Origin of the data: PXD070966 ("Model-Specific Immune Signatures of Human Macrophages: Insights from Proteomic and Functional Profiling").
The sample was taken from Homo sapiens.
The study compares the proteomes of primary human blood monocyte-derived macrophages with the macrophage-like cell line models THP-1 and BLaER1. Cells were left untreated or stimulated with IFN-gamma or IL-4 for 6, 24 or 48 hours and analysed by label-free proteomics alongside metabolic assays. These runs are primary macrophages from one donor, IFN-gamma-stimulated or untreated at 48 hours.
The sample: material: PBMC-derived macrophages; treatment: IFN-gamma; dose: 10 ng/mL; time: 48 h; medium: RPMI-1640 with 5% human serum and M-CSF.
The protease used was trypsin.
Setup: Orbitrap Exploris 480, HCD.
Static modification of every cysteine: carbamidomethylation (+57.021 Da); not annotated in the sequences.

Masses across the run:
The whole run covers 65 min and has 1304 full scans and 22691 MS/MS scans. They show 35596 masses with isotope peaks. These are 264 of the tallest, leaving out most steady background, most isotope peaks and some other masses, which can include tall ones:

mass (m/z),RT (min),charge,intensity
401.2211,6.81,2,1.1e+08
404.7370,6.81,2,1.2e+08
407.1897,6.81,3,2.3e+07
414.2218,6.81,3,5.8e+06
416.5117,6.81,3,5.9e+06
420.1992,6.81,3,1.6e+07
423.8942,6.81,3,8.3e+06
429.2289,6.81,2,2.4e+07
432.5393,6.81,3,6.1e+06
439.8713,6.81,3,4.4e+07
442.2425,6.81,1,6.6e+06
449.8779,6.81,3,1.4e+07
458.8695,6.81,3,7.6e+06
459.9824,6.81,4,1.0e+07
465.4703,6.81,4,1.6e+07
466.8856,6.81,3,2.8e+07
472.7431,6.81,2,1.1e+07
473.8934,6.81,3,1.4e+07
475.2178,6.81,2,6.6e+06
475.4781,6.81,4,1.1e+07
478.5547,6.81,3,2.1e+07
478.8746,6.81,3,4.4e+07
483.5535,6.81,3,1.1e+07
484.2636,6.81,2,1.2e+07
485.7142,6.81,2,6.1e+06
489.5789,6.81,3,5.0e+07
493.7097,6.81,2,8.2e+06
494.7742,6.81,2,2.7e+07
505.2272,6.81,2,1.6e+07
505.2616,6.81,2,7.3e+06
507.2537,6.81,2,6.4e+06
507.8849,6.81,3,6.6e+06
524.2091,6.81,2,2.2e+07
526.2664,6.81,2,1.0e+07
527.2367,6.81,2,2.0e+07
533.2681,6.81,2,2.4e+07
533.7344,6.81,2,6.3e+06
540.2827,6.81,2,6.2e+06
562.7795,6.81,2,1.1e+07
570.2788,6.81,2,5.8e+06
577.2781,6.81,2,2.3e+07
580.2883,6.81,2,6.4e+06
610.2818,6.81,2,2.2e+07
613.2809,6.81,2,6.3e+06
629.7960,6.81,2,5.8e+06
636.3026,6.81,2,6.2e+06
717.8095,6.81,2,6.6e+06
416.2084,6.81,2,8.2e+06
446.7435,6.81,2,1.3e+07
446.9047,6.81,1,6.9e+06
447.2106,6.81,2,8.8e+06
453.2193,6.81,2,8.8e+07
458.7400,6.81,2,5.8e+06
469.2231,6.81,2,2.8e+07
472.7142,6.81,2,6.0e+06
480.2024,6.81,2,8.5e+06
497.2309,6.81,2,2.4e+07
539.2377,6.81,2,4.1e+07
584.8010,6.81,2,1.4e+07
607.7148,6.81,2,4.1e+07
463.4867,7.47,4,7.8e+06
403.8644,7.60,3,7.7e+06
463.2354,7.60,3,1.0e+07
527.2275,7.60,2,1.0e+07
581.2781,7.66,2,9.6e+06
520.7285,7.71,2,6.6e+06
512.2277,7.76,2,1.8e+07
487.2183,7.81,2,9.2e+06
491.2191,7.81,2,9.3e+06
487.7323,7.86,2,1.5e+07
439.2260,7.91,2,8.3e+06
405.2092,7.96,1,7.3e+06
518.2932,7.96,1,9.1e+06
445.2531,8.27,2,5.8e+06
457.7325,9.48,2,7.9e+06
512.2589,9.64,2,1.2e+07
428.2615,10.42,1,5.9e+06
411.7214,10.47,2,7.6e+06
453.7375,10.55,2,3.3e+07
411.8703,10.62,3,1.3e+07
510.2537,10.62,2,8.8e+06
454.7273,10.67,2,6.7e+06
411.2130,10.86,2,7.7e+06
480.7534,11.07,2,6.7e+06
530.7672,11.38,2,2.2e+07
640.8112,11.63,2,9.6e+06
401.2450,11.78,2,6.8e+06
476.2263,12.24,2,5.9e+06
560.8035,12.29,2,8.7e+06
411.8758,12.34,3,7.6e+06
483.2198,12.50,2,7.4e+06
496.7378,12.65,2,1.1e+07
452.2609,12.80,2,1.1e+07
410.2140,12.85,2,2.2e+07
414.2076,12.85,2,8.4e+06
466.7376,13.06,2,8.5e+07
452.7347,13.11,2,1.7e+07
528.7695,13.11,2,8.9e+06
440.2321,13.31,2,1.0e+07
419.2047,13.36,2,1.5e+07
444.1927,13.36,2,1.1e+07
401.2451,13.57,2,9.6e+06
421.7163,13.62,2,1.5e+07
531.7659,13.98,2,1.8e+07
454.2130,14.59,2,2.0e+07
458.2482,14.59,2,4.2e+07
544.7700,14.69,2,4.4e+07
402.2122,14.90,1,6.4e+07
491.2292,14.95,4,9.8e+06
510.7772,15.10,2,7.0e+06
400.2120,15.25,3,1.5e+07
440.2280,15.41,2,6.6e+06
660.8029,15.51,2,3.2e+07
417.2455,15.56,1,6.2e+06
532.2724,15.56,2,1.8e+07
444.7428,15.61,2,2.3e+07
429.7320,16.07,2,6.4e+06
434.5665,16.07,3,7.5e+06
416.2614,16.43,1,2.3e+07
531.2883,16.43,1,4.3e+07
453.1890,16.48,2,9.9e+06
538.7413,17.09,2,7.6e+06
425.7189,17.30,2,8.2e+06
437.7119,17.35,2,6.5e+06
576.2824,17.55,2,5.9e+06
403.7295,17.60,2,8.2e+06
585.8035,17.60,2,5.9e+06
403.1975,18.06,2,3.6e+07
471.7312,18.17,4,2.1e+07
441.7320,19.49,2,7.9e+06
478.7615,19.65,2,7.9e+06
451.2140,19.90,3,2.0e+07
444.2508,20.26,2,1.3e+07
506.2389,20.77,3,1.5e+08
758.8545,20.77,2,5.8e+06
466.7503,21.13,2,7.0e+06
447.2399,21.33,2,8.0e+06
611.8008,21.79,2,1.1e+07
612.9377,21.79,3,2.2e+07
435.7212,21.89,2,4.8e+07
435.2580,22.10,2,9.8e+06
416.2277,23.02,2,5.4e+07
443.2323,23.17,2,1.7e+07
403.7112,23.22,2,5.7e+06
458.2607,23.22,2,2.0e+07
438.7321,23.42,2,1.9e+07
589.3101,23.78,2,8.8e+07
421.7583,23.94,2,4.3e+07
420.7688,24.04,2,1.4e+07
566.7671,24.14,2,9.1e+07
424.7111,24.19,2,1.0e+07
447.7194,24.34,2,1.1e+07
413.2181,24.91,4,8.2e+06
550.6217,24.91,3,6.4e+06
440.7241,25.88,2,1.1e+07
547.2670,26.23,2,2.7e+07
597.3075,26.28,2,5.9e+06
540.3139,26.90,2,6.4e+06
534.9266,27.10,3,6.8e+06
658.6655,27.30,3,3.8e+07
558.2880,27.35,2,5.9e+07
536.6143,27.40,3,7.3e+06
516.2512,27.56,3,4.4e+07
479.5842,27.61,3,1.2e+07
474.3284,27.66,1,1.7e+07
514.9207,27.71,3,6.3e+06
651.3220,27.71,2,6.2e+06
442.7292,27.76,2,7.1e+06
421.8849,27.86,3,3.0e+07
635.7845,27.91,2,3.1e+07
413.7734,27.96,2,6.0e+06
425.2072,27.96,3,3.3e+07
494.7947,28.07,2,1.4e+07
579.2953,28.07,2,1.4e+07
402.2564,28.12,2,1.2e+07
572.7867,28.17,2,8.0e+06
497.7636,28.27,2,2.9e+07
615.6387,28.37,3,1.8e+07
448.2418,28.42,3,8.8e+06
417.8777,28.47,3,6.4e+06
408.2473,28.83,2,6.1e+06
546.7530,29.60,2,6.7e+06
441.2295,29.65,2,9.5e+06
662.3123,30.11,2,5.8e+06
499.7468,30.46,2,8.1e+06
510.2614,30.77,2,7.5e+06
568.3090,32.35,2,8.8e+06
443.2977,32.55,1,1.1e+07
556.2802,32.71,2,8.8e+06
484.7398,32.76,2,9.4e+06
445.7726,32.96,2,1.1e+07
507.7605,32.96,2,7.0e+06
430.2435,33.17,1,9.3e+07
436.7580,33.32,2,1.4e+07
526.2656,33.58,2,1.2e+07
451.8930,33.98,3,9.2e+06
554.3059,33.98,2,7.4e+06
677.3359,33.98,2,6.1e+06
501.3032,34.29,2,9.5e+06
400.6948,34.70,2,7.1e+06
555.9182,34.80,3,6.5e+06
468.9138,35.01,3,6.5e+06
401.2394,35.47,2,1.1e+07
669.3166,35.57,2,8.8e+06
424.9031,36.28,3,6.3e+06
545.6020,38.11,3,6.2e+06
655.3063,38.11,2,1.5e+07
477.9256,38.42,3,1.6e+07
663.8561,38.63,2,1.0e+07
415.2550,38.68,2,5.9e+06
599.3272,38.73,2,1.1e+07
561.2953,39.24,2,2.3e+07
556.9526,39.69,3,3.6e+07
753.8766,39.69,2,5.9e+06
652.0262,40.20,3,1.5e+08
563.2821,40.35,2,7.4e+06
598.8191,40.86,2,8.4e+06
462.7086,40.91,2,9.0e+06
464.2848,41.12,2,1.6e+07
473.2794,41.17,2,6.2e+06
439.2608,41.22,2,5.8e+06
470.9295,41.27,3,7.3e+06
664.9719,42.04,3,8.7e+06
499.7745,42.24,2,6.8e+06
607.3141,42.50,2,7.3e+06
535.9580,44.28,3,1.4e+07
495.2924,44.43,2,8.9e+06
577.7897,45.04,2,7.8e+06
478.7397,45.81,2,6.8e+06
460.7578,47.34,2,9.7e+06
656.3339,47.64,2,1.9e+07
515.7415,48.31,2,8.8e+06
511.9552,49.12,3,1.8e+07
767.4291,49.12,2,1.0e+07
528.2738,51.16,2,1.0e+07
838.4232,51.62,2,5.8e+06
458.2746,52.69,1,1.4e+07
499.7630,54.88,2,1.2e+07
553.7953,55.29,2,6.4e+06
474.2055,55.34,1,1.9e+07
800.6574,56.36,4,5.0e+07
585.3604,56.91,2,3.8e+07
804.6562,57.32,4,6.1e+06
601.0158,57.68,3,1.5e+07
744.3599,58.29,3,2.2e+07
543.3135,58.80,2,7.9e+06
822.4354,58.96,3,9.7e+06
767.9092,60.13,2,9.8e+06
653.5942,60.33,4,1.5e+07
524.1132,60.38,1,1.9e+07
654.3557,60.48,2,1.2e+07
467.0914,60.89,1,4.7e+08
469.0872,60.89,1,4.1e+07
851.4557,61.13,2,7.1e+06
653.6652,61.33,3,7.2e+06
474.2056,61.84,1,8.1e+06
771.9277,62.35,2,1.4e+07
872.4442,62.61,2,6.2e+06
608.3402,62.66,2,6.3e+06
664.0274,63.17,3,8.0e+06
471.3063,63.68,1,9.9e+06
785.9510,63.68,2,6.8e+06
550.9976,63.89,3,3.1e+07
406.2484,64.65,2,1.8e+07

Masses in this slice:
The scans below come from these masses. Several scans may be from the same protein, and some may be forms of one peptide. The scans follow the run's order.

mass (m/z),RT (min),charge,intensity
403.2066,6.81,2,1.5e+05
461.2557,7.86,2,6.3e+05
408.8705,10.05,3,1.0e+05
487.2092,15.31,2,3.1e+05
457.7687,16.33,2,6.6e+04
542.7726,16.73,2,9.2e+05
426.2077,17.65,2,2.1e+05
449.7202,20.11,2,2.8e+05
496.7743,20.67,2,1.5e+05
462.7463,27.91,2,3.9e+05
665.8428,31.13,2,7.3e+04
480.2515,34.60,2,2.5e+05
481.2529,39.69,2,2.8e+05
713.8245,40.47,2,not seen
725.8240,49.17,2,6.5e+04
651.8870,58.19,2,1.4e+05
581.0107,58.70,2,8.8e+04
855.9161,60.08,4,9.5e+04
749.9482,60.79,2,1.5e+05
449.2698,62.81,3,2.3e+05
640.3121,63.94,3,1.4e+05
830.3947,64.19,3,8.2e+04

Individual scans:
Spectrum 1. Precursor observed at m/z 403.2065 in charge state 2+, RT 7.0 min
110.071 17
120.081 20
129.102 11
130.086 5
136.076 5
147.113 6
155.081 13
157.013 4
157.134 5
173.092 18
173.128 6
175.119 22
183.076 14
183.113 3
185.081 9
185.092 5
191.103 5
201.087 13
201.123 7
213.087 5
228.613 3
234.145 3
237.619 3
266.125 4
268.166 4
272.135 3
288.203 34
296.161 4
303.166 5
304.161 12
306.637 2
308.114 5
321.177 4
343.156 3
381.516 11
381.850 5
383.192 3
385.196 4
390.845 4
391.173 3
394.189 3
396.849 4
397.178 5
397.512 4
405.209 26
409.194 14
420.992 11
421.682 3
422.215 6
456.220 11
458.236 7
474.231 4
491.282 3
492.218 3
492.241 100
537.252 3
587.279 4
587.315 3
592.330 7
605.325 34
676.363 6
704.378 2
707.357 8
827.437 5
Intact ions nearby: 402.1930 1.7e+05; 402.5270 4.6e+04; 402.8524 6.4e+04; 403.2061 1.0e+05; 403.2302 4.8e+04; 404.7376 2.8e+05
Best match: EALSTER - 99%
Source protein: Protein kinase C delta type (PRKCD, Q05655) (or a close relative)
Fragment annotation: {"a2": 173.092, "internal LS-CO": 173.128, "y1": 175.119, "b2-H2O": 183.076, "internal LS-H2O": 183.113, "b2": 201.087, "internal LS": 201.123, "y4-H2O^2+": 237.619, "b3-H2O": 296.161, "y5^2+": 303.166, "y2": 304.161, "b4-H2O": 383.192, "y3": 405.209, "y4-H2O": 474.231, "y4": 492.241, "y5-H2O": 587.315, "y5": 605.325, "y6": 676.363}

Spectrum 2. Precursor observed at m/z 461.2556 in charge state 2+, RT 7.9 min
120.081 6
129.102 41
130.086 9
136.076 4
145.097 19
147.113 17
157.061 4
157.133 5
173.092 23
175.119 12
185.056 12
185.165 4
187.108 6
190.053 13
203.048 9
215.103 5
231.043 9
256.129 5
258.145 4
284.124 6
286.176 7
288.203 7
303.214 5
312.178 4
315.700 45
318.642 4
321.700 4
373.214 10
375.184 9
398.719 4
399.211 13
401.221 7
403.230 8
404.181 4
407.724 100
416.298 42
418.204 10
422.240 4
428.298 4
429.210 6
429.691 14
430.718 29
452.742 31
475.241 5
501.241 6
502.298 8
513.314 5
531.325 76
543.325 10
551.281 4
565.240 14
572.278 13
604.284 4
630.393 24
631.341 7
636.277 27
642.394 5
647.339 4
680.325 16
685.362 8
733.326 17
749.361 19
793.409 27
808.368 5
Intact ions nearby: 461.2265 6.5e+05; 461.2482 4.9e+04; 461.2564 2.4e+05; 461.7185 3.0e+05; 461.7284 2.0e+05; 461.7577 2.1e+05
Best match: KLEEFQK - 90%
Source protein: Shootin-1 (SHTN1, A0MZ66)
Fragment annotation: {"imm F": 120.081, "y1-H2O": 129.102, "y1-NH3": 130.086, "y1": 147.113, "y2-NH3": 258.145, "y3": 422.240, "precursor-NH3^2+": 452.742, "y4": 551.281, "b5": 647.339, "y5": 680.325, "y6": 793.409}

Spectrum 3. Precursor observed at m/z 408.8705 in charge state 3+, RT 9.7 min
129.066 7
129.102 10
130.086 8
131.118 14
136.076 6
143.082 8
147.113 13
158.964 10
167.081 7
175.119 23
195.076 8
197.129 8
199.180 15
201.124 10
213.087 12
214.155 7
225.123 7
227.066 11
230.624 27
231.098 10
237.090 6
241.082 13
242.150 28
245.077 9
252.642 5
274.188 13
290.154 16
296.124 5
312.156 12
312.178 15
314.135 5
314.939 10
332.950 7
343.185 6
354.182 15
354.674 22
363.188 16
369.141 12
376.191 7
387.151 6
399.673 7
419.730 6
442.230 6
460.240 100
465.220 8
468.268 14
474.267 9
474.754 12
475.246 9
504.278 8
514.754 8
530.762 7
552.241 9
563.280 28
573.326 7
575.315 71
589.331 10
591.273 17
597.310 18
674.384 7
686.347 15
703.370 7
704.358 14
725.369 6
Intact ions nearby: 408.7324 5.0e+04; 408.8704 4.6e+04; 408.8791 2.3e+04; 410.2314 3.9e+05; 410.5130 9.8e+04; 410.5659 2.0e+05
Best match: EEQLQEGVHR - 99%
Source protein: High affinity immunoglobulin gamma Fc receptor I (FCGR1A, P12314) (or a close relative)
Fragment annotation: {"y1": 175.119, "a2": 231.098, "b2-H2O": 241.082, "y5-H2O^2+": 290.154, "y2": 312.178, "y6-H2O^2+": 354.182, "y6-NH3^2+": 354.674, "y6^2+": 363.188, "b3-H2O": 369.141, "b3": 387.151, "y7^2+": 419.730, "y4": 468.268, "y8-H2O^2+": 474.754, "y8-NH3^2+": 475.246, "y5": 597.310, "y6": 725.369}

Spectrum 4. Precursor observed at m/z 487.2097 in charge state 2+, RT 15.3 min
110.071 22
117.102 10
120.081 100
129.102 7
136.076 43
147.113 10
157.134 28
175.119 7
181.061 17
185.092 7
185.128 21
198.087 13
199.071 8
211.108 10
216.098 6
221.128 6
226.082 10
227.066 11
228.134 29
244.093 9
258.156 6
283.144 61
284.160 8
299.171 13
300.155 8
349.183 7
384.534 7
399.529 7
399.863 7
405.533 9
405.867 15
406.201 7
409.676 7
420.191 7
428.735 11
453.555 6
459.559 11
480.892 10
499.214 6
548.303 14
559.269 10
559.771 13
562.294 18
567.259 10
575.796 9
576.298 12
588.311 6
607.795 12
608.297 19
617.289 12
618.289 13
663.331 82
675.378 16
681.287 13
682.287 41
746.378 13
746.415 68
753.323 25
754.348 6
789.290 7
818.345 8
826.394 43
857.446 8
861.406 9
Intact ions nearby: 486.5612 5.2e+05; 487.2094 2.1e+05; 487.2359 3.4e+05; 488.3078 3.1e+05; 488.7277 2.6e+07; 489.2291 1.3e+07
Best match: unknown

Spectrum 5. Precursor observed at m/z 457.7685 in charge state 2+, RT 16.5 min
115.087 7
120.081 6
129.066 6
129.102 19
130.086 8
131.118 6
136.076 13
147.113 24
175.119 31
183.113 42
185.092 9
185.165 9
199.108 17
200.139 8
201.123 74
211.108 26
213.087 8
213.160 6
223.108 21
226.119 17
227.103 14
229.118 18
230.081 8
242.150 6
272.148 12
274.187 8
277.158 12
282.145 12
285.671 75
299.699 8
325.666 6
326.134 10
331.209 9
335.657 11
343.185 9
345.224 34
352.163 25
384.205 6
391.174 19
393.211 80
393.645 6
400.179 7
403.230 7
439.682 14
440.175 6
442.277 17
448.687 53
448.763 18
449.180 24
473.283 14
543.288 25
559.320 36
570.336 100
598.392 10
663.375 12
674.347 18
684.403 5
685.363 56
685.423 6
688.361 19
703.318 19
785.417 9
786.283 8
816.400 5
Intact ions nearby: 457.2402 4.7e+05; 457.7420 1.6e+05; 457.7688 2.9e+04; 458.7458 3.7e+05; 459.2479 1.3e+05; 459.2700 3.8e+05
Best match: QTSPQLLK - 90%
Source protein: Probable E3 ubiquitin-protein ligase HERC4 (HERC4, Q5GLZ8)
Fragment annotation: {"y1-H2O": 129.102, "y1-NH3": 130.086, "y1": 147.113, "b2-NH3": 213.087, "y5^2+": 299.699, "precursor-H2O^2+": 448.763, "y5": 598.392, "y6": 685.423}
Probably co-isolated: GAPEGVIDR, charge 2, m/z 457.24; its peaks: b2 129.066, y1 175.119, b3 226.119, y3 403.230, y5 559.320, y6 688.361, y7 785.417

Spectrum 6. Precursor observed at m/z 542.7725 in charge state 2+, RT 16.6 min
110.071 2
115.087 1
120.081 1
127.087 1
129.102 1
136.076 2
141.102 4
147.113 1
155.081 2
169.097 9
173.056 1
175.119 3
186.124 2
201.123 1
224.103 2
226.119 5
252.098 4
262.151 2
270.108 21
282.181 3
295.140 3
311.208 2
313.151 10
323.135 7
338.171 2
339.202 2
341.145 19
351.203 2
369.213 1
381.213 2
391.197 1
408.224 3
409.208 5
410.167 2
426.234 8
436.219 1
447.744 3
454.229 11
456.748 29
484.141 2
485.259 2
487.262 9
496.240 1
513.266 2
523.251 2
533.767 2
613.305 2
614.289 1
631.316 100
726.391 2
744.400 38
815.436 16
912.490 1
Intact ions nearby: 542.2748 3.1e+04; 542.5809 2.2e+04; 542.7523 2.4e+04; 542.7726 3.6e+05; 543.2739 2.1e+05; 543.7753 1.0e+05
Best match: DGPALSGPQSR - 99%
Source protein: Thymidine phosphorylase (TYMP, P19971)
Fragment annotation: {"internal GP-CO": 127.087, "internal PA-CO": 141.102, "internal GP": 155.081, "internal PA": 169.097, "b2": 173.056, "y1": 175.119, "internal LS": 201.123, "internal PQ": 226.119, "b3-H2O": 252.098, "y2": 262.151, "b3": 270.108, "internal PAL": 282.181, "a4": 313.151, "b4-H2O": 323.135, "internal GPAL": 339.202, "b4": 341.145, "internal PALS": 369.213, "y8^2+": 408.224, "a5": 426.234, "b5-H2O": 436.219, "y9-H2O^2+": 447.744, "b5": 454.229, "y9^2+": 456.748, "y10^2+": 485.259, "y4": 487.262, "b6-H2O": 523.251, "precursor-H2O^2+": 533.767, "y6-H2O": 613.305, "y6-NH3": 614.289, "y6": 631.316, "y7-H2O": 726.391, "y7": 744.400, "y8": 815.436, "y9": 912.490}

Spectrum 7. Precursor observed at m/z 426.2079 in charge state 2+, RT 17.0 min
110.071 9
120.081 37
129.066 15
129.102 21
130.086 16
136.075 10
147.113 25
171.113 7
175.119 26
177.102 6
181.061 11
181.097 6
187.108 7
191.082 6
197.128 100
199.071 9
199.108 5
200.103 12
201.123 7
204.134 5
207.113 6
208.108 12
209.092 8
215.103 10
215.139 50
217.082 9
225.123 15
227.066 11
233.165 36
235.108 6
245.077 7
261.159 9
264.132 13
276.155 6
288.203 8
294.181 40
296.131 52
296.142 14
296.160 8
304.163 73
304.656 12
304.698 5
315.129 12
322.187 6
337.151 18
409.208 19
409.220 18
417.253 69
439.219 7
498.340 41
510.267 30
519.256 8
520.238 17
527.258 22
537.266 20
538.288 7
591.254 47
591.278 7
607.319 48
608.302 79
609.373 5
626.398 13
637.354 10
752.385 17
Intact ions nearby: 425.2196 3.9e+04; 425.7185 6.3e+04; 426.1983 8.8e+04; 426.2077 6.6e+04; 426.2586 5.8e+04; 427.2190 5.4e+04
Best match: LGSWM(+15.99)NK - 85%
Source protein: E3 ubiquitin-protein ligase UBR1 (UBR1, Q8IWV7)
Fragment annotation: {"y1-H2O": 129.102, "y1-NH3": 130.086, "y1": 147.113, "b2": 171.113, "y2": 261.159, "b5-CH4SO": 527.258, "b5": 591.254}

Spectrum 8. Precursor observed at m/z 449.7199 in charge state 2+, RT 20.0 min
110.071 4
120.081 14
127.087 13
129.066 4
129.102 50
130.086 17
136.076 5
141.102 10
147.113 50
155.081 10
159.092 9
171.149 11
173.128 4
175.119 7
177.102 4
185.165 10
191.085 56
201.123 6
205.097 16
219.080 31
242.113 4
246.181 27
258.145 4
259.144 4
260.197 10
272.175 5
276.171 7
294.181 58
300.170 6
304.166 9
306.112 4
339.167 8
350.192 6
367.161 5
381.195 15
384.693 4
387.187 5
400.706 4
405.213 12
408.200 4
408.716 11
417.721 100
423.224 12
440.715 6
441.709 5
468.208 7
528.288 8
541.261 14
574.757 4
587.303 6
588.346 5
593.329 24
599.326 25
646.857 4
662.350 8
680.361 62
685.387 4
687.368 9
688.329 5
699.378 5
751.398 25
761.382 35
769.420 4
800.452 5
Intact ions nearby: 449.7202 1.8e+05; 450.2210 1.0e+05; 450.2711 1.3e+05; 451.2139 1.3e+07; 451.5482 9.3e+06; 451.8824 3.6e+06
Best match: M(+15.99)ASGLEFK - 99%
Source protein: Thromboxane-A synthase (TBXAS1, P24557)
Fragment annotation: {"imm F": 120.081, "y1-H2O": 129.102, "y1-NH3": 130.086, "y1": 147.113, "b2-CH4SO": 155.081, "a2": 191.085, "b2": 219.080, "b3-CH4SO": 242.113, "internal SGL": 258.145, "y2-H2O": 276.171, "y2": 294.181, "b3": 306.112, "internal SGLE": 387.187, "y3-H2O": 405.213, "precursor-CH4SO^2+": 417.721, "y3": 423.224, "precursor-H2O^2+": 440.715, "b6-CH4SO": 541.261, "y5": 593.329, "y6-H2O": 662.350, "y6": 680.361, "b7-CH4SO": 688.329, "y7": 751.398}

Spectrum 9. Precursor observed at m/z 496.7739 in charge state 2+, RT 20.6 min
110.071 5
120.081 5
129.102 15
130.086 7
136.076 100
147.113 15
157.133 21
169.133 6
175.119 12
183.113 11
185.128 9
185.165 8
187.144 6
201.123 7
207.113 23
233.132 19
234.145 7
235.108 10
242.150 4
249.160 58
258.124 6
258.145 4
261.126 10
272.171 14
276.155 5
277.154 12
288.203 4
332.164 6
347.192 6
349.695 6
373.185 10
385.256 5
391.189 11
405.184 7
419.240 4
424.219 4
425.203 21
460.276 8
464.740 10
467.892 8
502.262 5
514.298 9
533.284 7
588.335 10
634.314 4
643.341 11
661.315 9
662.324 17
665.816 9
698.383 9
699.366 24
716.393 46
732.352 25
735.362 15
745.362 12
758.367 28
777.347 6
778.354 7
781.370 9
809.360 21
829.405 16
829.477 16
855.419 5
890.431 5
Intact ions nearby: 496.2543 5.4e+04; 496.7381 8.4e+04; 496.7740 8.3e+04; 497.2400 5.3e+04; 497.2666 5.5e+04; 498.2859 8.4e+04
Best match: YLQQLAEK - 99%
Source protein: AMP deaminase 2 (AMPD2, Q01433)
Fragment annotation: {"y1-H2O": 129.102, "y1-NH3": 130.086, "imm Y": 136.076, "y1": 147.113, "internal LA-CO": 157.133, "internal LA": 185.128, "internal LQ": 242.150, "a2": 249.160, "y2-H2O": 258.145, "y2": 276.155, "b2": 277.154, "y3": 347.192, "y6-H2O^2+": 349.695, "y4": 460.276, "y5": 588.335, "y6-H2O": 698.383, "y6-NH3": 699.366, "y6": 716.393, "b7-NH3": 829.405, "y7": 829.477}

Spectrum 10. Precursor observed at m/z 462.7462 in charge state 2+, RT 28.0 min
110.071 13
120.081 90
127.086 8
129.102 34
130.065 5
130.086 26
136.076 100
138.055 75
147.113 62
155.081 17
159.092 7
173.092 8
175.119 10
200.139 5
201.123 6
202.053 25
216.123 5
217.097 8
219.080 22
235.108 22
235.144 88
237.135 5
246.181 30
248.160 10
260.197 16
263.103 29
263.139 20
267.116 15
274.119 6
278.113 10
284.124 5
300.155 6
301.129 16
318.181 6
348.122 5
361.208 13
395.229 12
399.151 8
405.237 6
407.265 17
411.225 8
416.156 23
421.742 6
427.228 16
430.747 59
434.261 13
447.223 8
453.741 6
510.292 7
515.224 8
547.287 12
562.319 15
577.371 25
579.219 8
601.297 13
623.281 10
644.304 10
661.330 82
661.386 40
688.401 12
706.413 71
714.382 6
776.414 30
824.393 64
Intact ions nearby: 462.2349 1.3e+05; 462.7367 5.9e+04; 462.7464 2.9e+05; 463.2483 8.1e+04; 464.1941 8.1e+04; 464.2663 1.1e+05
Best match: AM(+15.99)EGIFIK - 90%
Fragment annotation: {"imm F": 120.081, "y1-H2O": 129.102, "y1-NH3": 130.086, "y1": 147.113, "b2-CH4SO": 155.081, "b2": 219.080, "y2": 260.197, "b3-CH4SO": 284.124, "internal EGI": 300.155, "internal GIF": 318.181, "b3": 348.122, "y7-CH4SO^2+": 395.229, "y3": 407.265, "y7^2+": 427.228, "precursor-CH4SO^2+": 430.747, "internal EGIF": 447.223, "precursor-H2O^2+": 453.741, "y5": 577.371, "b6-CH4SO": 601.297, "y6-H2O": 688.401, "y6": 706.413, "b7-CH4SO": 714.382}

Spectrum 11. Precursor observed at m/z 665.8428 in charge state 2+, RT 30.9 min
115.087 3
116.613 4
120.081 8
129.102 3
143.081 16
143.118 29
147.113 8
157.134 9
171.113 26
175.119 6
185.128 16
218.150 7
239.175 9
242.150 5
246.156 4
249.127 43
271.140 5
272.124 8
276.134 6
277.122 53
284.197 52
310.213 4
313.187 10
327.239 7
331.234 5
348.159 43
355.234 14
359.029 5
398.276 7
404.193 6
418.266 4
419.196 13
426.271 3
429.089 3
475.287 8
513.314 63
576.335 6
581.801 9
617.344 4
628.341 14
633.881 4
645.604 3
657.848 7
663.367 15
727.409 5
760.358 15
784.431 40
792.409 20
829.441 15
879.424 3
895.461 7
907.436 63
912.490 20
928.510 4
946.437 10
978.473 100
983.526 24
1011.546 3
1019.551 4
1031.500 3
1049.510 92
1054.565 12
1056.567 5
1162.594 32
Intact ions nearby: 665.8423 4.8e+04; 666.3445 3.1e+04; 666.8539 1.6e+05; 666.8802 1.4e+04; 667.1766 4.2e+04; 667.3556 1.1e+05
Best match: M(+31.99)LAAQGVDPGLAR - 80%
Source protein: Thymidine phosphorylase (TYMP, P19971), if the peptide is right
Fragment annotation: {"y1": 175.119, "internal GLA": 242.150, "y2": 246.156, "a2": 249.127, "internal AAQ": 271.140, "internal GVD": 272.124, "b2": 277.122, "b3": 348.159, "b4": 419.196, "y5": 513.314, "y6": 628.341, "y7": 727.409, "y8": 784.431, "y9-NH3": 895.461, "y9": 912.490, "y10": 983.526, "y11": 1054.565}

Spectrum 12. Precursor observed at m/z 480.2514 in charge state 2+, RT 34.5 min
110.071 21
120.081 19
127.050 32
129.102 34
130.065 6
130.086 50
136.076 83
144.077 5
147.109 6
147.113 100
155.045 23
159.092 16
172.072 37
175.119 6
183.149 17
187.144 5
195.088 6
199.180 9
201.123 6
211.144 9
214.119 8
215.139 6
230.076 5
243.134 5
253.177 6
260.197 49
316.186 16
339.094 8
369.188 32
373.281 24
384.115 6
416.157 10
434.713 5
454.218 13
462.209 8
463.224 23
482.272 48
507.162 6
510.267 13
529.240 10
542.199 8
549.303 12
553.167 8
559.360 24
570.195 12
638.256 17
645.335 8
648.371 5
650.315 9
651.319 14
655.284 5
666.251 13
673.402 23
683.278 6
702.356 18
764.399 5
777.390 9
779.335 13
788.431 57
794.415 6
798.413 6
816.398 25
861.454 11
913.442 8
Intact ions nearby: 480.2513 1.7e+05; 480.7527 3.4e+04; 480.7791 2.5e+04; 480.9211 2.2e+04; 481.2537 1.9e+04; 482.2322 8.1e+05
Best match: GNDNWLIK - 99%
Source protein: Phosphatidylinositol 4-kinase type 2-alpha (PI4K2A, Q9BTU6)
Fragment annotation: {"y1-H2O": 129.102, "y1-NH3": 130.086, "a2": 144.077, "y1": 147.113, "b2-NH3": 155.045, "imm W": 159.092, "b2": 172.072, "y2": 260.197, "y3": 373.281, "b4-NH3": 384.115, "internal DNW": 416.157, "internal DNWL": 529.240, "y4": 559.360, "b5-NH3": 570.195, "y5": 673.402, "b6-NH3": 683.278, "y6": 788.431}

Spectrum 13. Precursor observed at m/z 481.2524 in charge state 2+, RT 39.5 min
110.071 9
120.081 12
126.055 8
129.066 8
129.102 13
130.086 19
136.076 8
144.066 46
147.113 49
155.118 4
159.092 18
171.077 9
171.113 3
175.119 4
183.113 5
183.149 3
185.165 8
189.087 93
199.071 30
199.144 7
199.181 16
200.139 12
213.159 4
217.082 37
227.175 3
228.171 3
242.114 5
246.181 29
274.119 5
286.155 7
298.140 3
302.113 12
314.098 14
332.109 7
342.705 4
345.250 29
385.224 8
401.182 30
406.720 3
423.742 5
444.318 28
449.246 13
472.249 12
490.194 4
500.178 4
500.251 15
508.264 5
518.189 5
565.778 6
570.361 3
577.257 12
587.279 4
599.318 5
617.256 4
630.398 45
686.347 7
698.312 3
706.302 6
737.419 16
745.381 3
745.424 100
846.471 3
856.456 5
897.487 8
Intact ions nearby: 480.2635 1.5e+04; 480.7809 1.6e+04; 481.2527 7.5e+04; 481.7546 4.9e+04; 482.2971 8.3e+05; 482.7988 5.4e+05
Best match: DTDWVVVK - 99%
Source protein: Phosphatidylinositol 4-kinase type 2-alpha (PI4K2A, Q9BTU6)
Fragment annotation: {"y1-H2O": 129.102, "y1-NH3": 130.086, "y1": 147.113, "imm W": 159.092, "a2": 189.087, "b2-H2O": 199.071, "internal VV": 199.144, "b2": 217.082, "y2-H2O": 228.171, "y2": 246.181, "internal DW-CO": 274.119, "internal WV": 286.155, "internal DW": 302.113, "b3-H2O": 314.098, "b3": 332.109, "y3": 345.250, "internal WVV": 385.224, "internal DWV": 401.182, "y7^2+": 423.742, "y4": 444.318, "precursor-H2O^2+": 472.249, "a4": 490.194, "b4-H2O": 500.178, "internal DWVV": 500.251, "b4": 518.189, "b5": 617.256, "y5": 630.398, "b6-H2O": 698.312, "y6": 745.424, "y7": 846.471}

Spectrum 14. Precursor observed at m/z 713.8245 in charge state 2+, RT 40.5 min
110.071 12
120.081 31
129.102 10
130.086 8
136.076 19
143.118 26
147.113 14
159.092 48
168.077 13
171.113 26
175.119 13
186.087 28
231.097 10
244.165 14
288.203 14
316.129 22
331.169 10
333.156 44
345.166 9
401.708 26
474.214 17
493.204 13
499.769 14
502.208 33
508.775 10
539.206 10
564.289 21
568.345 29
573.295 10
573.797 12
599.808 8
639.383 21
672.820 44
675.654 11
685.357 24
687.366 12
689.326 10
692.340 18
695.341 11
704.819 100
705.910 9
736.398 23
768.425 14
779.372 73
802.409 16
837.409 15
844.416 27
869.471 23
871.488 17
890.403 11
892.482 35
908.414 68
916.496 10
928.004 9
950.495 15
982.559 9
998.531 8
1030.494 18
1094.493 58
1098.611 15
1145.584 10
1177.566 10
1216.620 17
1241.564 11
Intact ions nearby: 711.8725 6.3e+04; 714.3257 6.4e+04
Best match: QGFWESQM(+15.99)ELR - 99%
Source protein: Thromboxane-A synthase (TBXAS1, P24557)
Fragment annotation: {"imm F": 120.081, "imm W": 159.092, "b2-H2O": 168.077, "y1": 175.119, "b2": 186.087, "y2": 288.203, "b3-NH3": 316.129, "b3": 333.156, "b4-NH3": 502.208, "y5": 692.340, "precursor-H2O^2+": 704.819, "y6": 779.372, "y7-CH4SO": 844.416, "y7-H2O": 890.403, "y7": 908.414, "y8-CH4SO": 1030.494, "y8": 1094.493, "y9-CH4SO": 1177.566, "y9": 1241.564}

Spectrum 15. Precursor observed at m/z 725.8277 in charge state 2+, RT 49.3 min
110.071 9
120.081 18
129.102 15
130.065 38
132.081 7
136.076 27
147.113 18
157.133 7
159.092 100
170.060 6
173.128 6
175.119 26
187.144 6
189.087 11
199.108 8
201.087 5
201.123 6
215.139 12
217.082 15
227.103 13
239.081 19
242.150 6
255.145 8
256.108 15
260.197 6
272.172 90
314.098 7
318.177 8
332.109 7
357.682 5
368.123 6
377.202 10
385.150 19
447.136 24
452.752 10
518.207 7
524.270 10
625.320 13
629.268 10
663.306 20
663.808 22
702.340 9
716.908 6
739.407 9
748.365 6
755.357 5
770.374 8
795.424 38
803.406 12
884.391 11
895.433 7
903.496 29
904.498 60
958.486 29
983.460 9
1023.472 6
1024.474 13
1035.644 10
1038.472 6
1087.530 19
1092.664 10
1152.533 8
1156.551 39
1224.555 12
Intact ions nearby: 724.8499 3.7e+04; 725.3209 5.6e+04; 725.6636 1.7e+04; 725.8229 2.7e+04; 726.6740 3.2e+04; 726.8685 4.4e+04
Best match: PEWQDYDQEIK - 50%
Source protein: UDP-glucose:glycoprotein glucosyltransferase 1 (UGGT1, Q9NYU2), if the peptide is right
Fragment annotation: {"y1-H2O": 129.102, "imm Y": 136.076, "y1": 147.113, "imm W": 159.092, "a2": 199.108, "b2": 227.103, "y2": 260.197, "y8": 1038.472, "y9": 1224.555}

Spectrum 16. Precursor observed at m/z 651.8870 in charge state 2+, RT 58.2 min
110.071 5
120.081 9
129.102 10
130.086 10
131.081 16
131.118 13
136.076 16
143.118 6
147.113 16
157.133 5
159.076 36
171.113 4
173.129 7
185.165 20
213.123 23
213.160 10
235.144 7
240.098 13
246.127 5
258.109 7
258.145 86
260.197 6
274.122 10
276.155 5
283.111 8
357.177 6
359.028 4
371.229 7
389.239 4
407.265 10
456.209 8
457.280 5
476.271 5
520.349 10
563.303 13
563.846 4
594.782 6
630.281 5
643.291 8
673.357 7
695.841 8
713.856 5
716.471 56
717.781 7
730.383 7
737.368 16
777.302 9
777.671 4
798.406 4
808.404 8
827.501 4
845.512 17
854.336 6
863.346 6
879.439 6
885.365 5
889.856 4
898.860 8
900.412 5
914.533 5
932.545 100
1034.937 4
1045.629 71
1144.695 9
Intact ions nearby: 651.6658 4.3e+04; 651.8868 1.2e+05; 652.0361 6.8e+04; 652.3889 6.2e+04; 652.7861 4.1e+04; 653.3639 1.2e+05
Best match: SAVLSEPVLFLK - 99%
Source protein: Oxaloacetate tautomerase FAHD1, mitochondrial (FAHD1, Q6P587)
Fragment annotation: {"imm F": 120.081, "y1-H2O": 129.102, "y1-NH3": 130.086, "a2": 131.081, "internal AV-CO": 143.118, "y1": 147.113, "b2": 159.076, "internal AV": 171.113, "internal VL-CO": 185.165, "internal VL": 213.160, "b3": 258.145, "y2": 260.197, "b4": 371.229, "y3": 407.265, "internal PVLF": 457.280, "y4": 520.349, "y10-H2O^2+": 563.846, "y6": 716.471, "y7-H2O": 827.501, "y7": 845.512, "y8-H2O": 914.533, "y8": 932.545, "y9": 1045.629, "y10": 1144.695}

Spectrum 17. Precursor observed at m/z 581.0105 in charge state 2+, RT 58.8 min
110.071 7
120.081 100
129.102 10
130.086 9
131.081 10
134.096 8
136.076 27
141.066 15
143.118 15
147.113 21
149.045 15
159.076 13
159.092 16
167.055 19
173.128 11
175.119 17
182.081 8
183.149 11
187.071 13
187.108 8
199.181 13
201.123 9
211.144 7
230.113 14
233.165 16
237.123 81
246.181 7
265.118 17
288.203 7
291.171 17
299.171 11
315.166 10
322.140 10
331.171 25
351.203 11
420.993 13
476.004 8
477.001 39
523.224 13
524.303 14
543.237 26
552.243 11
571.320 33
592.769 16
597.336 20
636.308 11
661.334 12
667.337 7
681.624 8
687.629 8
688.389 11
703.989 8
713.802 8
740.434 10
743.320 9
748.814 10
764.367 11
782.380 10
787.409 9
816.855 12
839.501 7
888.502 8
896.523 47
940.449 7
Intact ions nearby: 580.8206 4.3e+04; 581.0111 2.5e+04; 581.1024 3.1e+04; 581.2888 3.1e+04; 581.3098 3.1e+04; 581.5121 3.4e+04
Best match: unassigned

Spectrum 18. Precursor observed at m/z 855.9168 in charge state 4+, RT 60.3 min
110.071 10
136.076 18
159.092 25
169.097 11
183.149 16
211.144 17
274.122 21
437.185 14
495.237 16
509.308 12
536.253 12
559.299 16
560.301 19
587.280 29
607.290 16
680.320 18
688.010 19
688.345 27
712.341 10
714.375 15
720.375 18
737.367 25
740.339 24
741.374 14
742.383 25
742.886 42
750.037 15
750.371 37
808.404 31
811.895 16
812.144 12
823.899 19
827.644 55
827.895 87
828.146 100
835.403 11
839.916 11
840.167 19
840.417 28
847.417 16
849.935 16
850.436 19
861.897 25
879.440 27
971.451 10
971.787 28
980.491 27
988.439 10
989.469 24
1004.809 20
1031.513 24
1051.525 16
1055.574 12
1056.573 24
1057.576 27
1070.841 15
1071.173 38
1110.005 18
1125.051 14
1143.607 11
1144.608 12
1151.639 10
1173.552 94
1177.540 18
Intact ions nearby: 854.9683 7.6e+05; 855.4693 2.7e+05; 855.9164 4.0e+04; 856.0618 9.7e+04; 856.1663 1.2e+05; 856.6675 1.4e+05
Best match: IPAGAVLEM(+15.99)AVGALHHDPEHWPSPETFNPER - 60%
Source protein: Thromboxane-A synthase (TBXAS1, P24557), if the peptide is right
Fragment annotation: {"imm H": 110.071, "imm W": 159.092, "a2": 183.149, "b2": 211.144, "y8^2+": 495.237, "b6": 509.308, "y10^2+": 587.280, "y11^2+": 680.320, "b20^3+": 688.010, "b20^3+ M+1": 688.345, "y12-NH3^2+": 740.339, "b21^3+": 750.037, "b21^3+ M+1": 750.371, "y30^4+": 827.644, "y30^4+ M+1": 827.895, "y30^4+ M+2": 828.146, "precursor-CH4SO^4+": 839.916, "precursor-CH4SO^4+ M+1": 840.167, "precursor-CH4SO^4+ M+2": 840.417, "b17^2+": 849.935, "b17^2+ M+1": 850.436, "y14^2+": 861.897, "y25^3+": 971.451, "y25^3+ M+1": 971.787, "y8": 989.469, "b20^2+": 1031.513, "y29^3+": 1070.841, "y29^3+ M+1": 1071.173, "y10": 1173.552}

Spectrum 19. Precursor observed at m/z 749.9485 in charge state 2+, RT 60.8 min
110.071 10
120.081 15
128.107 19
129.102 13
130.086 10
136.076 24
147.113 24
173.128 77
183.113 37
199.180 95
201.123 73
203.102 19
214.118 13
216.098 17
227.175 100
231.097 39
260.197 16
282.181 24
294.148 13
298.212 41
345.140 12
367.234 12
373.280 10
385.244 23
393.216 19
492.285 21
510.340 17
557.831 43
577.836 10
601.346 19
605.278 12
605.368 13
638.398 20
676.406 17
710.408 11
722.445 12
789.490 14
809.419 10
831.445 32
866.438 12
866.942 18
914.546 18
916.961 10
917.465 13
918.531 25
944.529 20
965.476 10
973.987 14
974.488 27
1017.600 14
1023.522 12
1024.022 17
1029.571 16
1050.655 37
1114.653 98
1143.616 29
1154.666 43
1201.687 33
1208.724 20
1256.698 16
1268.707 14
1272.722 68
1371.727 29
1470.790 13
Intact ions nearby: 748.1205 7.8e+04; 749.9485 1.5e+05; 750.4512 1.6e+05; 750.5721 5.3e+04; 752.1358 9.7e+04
Best match: ILASPVELALVVM(+15.99)K - 99%
Source protein: UDP-glucose:glycoprotein glucosyltransferase 1 (UGGT1, Q9NYU2)
Fragment annotation: {"y1-H2O": 129.102, "y1-NH3": 130.086, "y1": 147.113, "a2": 199.180, "b2": 227.175, "y2": 294.148, "b3": 298.212, "b4-H2O": 367.234, "b4": 385.244, "y3": 393.216, "y4": 492.285, "y10^2+": 557.831, "y11^2+": 601.346, "y5": 605.368, "y6": 676.406, "b7": 710.408, "y7": 789.490, "y8": 918.531, "y9": 1017.600, "y10-CH4SO": 1050.655, "y10": 1114.653, "y11": 1201.687, "y12-CH4SO": 1208.724, "y12": 1272.722}
Probably co-isolated: VTVNTNM(+15.99)VDLNDYLQHILK, charge 3, m/z 749.39; its peaks: b2 201.123, y2 260.197, y3 373.280, y4 510.340, y5 638.398, y7 914.546, y8 1029.571, y9 1143.616, y10 1256.698, y11 1371.727, y12 1470.790

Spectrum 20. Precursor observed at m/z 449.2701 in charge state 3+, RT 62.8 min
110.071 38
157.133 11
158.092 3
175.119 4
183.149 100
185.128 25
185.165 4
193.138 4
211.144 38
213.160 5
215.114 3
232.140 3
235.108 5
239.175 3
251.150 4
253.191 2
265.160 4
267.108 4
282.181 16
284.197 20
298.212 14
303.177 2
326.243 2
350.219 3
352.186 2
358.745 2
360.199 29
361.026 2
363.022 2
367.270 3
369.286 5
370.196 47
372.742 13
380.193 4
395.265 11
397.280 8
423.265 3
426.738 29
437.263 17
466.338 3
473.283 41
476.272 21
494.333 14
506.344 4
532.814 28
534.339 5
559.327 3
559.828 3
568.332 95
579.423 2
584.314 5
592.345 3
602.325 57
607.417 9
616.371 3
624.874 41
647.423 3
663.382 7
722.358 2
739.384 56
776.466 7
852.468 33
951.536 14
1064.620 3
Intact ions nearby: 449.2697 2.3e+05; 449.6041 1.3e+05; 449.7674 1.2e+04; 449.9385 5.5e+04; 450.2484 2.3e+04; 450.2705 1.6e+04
Best match: PLALVLHELGAGR - 99%
Source protein: Thymidine phosphorylase (TYMP, P19971)
Fragment annotation: {"imm H": 110.071, "internal LA-CO": 157.133, "y1-NH3": 158.092, "y1": 175.119, "a2": 183.149, "internal LA": 185.128, "internal LV-CO": 185.165, "b2": 211.144, "internal LV": 213.160, "y2-NH3": 215.114, "y2": 232.140, "internal LH": 251.150, "internal HE": 267.108, "b3": 282.181, "internal ALV": 284.197, "internal LAL": 298.212, "y3": 303.177, "internal LVL": 326.243, "internal VLH": 350.219, "y4": 360.199, "a4": 367.270, "y7^2+": 370.196, "b7^2+": 372.742, "internal LHE": 380.193, "b4": 395.265, "internal LALV": 397.280, "y8^2+": 426.738, "b8^2+": 437.263, "a5": 466.338, "y5": 473.283, "y9^2+": 476.272, "b5": 494.333, "y10^2+": 532.814, "y11-H2O^2+": 559.327, "y11-H2O^2+ M+1": 559.828, "y11^2+": 568.332, "a6": 579.423, "y6-H2O": 584.314, "y6": 602.325, "b6": 607.417, "y12^2+": 624.874, "y7-NH3": 722.358, "y7": 739.384, "y8": 852.468, "y9": 951.536, "y10": 1064.620}

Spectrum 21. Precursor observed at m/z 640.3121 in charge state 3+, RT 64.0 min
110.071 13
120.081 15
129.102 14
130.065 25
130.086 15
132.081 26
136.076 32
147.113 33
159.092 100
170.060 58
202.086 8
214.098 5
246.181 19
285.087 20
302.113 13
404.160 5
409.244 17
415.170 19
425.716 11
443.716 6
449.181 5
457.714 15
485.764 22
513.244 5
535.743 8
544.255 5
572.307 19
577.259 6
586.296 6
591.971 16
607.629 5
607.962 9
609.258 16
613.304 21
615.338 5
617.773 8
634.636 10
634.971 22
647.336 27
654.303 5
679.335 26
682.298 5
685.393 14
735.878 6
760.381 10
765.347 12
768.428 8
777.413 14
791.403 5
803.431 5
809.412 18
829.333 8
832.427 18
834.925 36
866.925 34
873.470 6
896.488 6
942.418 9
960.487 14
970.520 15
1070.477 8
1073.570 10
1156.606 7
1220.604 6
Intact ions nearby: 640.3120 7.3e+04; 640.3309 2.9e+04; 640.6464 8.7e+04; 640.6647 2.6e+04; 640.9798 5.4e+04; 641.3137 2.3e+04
Best match: WDFIHM(+15.99)IQM(+15.99)LYYVK - 99%
Source protein: Histamine N-methyltransferase (HNMT, P50135)
Fragment annotation: {"imm H": 110.071, "imm F": 120.081, "y1-H2O": 129.102, "y1-NH3": 130.086, "imm Y": 136.076, "y1": 147.113, "imm W": 159.092, "y2": 246.181, "b2": 302.113, "y3": 409.244, "b3": 449.181, "internal DFIH": 513.244, "b8-NH3^2+": 535.743, "b8^2+": 544.255, "y4": 572.307, "b9-NH3^2+": 609.258, "b9^2+": 617.773, "precursor-NH3^3+": 634.636, "precursor-NH3^3+ M+1": 634.971, "y10-CH4SO^2+": 647.336, "y10^2+": 679.335, "y5": 685.393, "y11^2+": 735.878, "y6-CH4SO": 768.428, "y12-CH4SO^2+": 777.413, "y12^2+": 809.412, "y6": 832.427, "y13-CH4SO^2+": 834.925, "y13^2+": 866.925, "y7-CH4SO": 896.488, "y7": 960.487, "b8-NH3": 1070.477, "y8": 1073.570, "y9-CH4SO": 1156.606, "y9": 1220.604}

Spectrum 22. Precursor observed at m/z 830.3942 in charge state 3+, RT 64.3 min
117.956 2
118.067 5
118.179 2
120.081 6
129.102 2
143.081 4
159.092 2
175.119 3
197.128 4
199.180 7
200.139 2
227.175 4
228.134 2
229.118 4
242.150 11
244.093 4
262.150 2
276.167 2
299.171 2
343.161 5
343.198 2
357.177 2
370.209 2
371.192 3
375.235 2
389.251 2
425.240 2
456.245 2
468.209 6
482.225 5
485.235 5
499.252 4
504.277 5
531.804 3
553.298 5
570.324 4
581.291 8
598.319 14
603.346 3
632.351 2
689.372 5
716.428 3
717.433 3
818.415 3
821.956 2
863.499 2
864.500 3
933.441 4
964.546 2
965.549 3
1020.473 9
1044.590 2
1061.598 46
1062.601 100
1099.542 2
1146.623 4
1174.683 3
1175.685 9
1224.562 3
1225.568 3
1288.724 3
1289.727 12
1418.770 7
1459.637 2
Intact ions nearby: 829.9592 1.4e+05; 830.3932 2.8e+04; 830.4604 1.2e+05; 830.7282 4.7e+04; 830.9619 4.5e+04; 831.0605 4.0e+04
Best match: LIESLSQM(+15.99)LSM(+15.99)GFSDEGGWLTR - 90%
Source protein: Sequestosome-1 (SQSTM1, Q13501)
Fragment annotation: {"imm F": 120.081, "imm W": 159.092, "y1": 175.119, "a2": 199.180, "b2": 227.175, "y2": 276.167, "y3": 389.251, "b4-H2O": 425.240, "y5": 632.351, "y6": 689.372, "y7": 818.415, "y8": 933.441, "y9": 1020.473, "y11": 1224.562, "y11 M+1": 1225.568}
Probably co-isolated: AAVENLPTFLVELSR, charge 2, m/z 829.96; its peaks: b2 143.081, b3 242.150, y2 262.150, b4 371.192, y3 375.235, b5 485.235, y4 504.277, b6 598.319, y5 603.346, y6 716.428, y7 863.499, y8 964.546, y9 1061.598, y10 1174.683, y11 1288.724

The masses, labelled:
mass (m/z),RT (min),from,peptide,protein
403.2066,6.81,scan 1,EALSTER,PRKCD (or a close relative)
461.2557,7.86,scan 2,KLEEFQK,SHTN1
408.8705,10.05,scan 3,EEQLQEGVHR,FCGR1A (or a close relative)
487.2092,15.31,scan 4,unknown,-
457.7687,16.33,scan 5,QTSPQLLK,HERC4
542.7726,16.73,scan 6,DGPALSGPQSR,TYMP
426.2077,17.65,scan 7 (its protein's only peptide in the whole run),LGSWM(+15.99)NK,UBR1 (rests on one peptide)
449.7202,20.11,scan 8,M(+15.99)ASGLEFK,TBXAS1
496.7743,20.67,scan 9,YLQQLAEK,AMPD2
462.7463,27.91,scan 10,AM(+15.99)EGIFIK,-
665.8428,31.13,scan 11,M(+31.99)LAAQGVDPGLAR (uncertain),"TYMP, if the peptide is right"
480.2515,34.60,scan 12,GNDNWLIK,PI4K2A
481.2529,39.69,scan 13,DTDWVVVK,PI4K2A
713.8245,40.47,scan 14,QGFWESQM(+15.99)ELR,TBXAS1
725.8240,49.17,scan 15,PEWQDYDQEIK (uncertain),"UGGT1, if the peptide is right"
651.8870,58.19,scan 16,SAVLSEPVLFLK,FAHD1
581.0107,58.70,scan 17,unknown,-
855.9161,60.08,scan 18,IPAGAVLEM(+15.99)AVGALHHDPEHWPSPETFNPER (uncertain),"TBXAS1, if the peptide is right"
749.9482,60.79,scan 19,ILASPVELALVVM(+15.99)K,UGGT1
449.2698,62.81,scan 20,PLALVLHELGAGR,TYMP
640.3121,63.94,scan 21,WDFIHM(+15.99)IQM(+15.99)LYYVK,HNMT
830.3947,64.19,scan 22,LIESLSQM(+15.99)LSM(+15.99)GFSDEGGWLTR,SQSTM1

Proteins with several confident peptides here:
- Scans 6 and 20: 2 peptides of Thymidine phosphorylase (TYMP, P19971). These scans cover residues 396-408 and 443-453 of its 482 residues. Scan 11 may belong here too.
- Scans 8 and 14: 2 peptides of Thromboxane-A synthase (TBXAS1, P24557). These scans cover residues 61-71 and 111-118 of its 533 residues. Scan 18 may belong here too.
- Scans 12 and 13: 2 peptides of Phosphatidylinositol 4-kinase type 2-alpha (PI4K2A, Q9BTU6). These scans cover residues 310-317 and 329-336 of its 479 residues.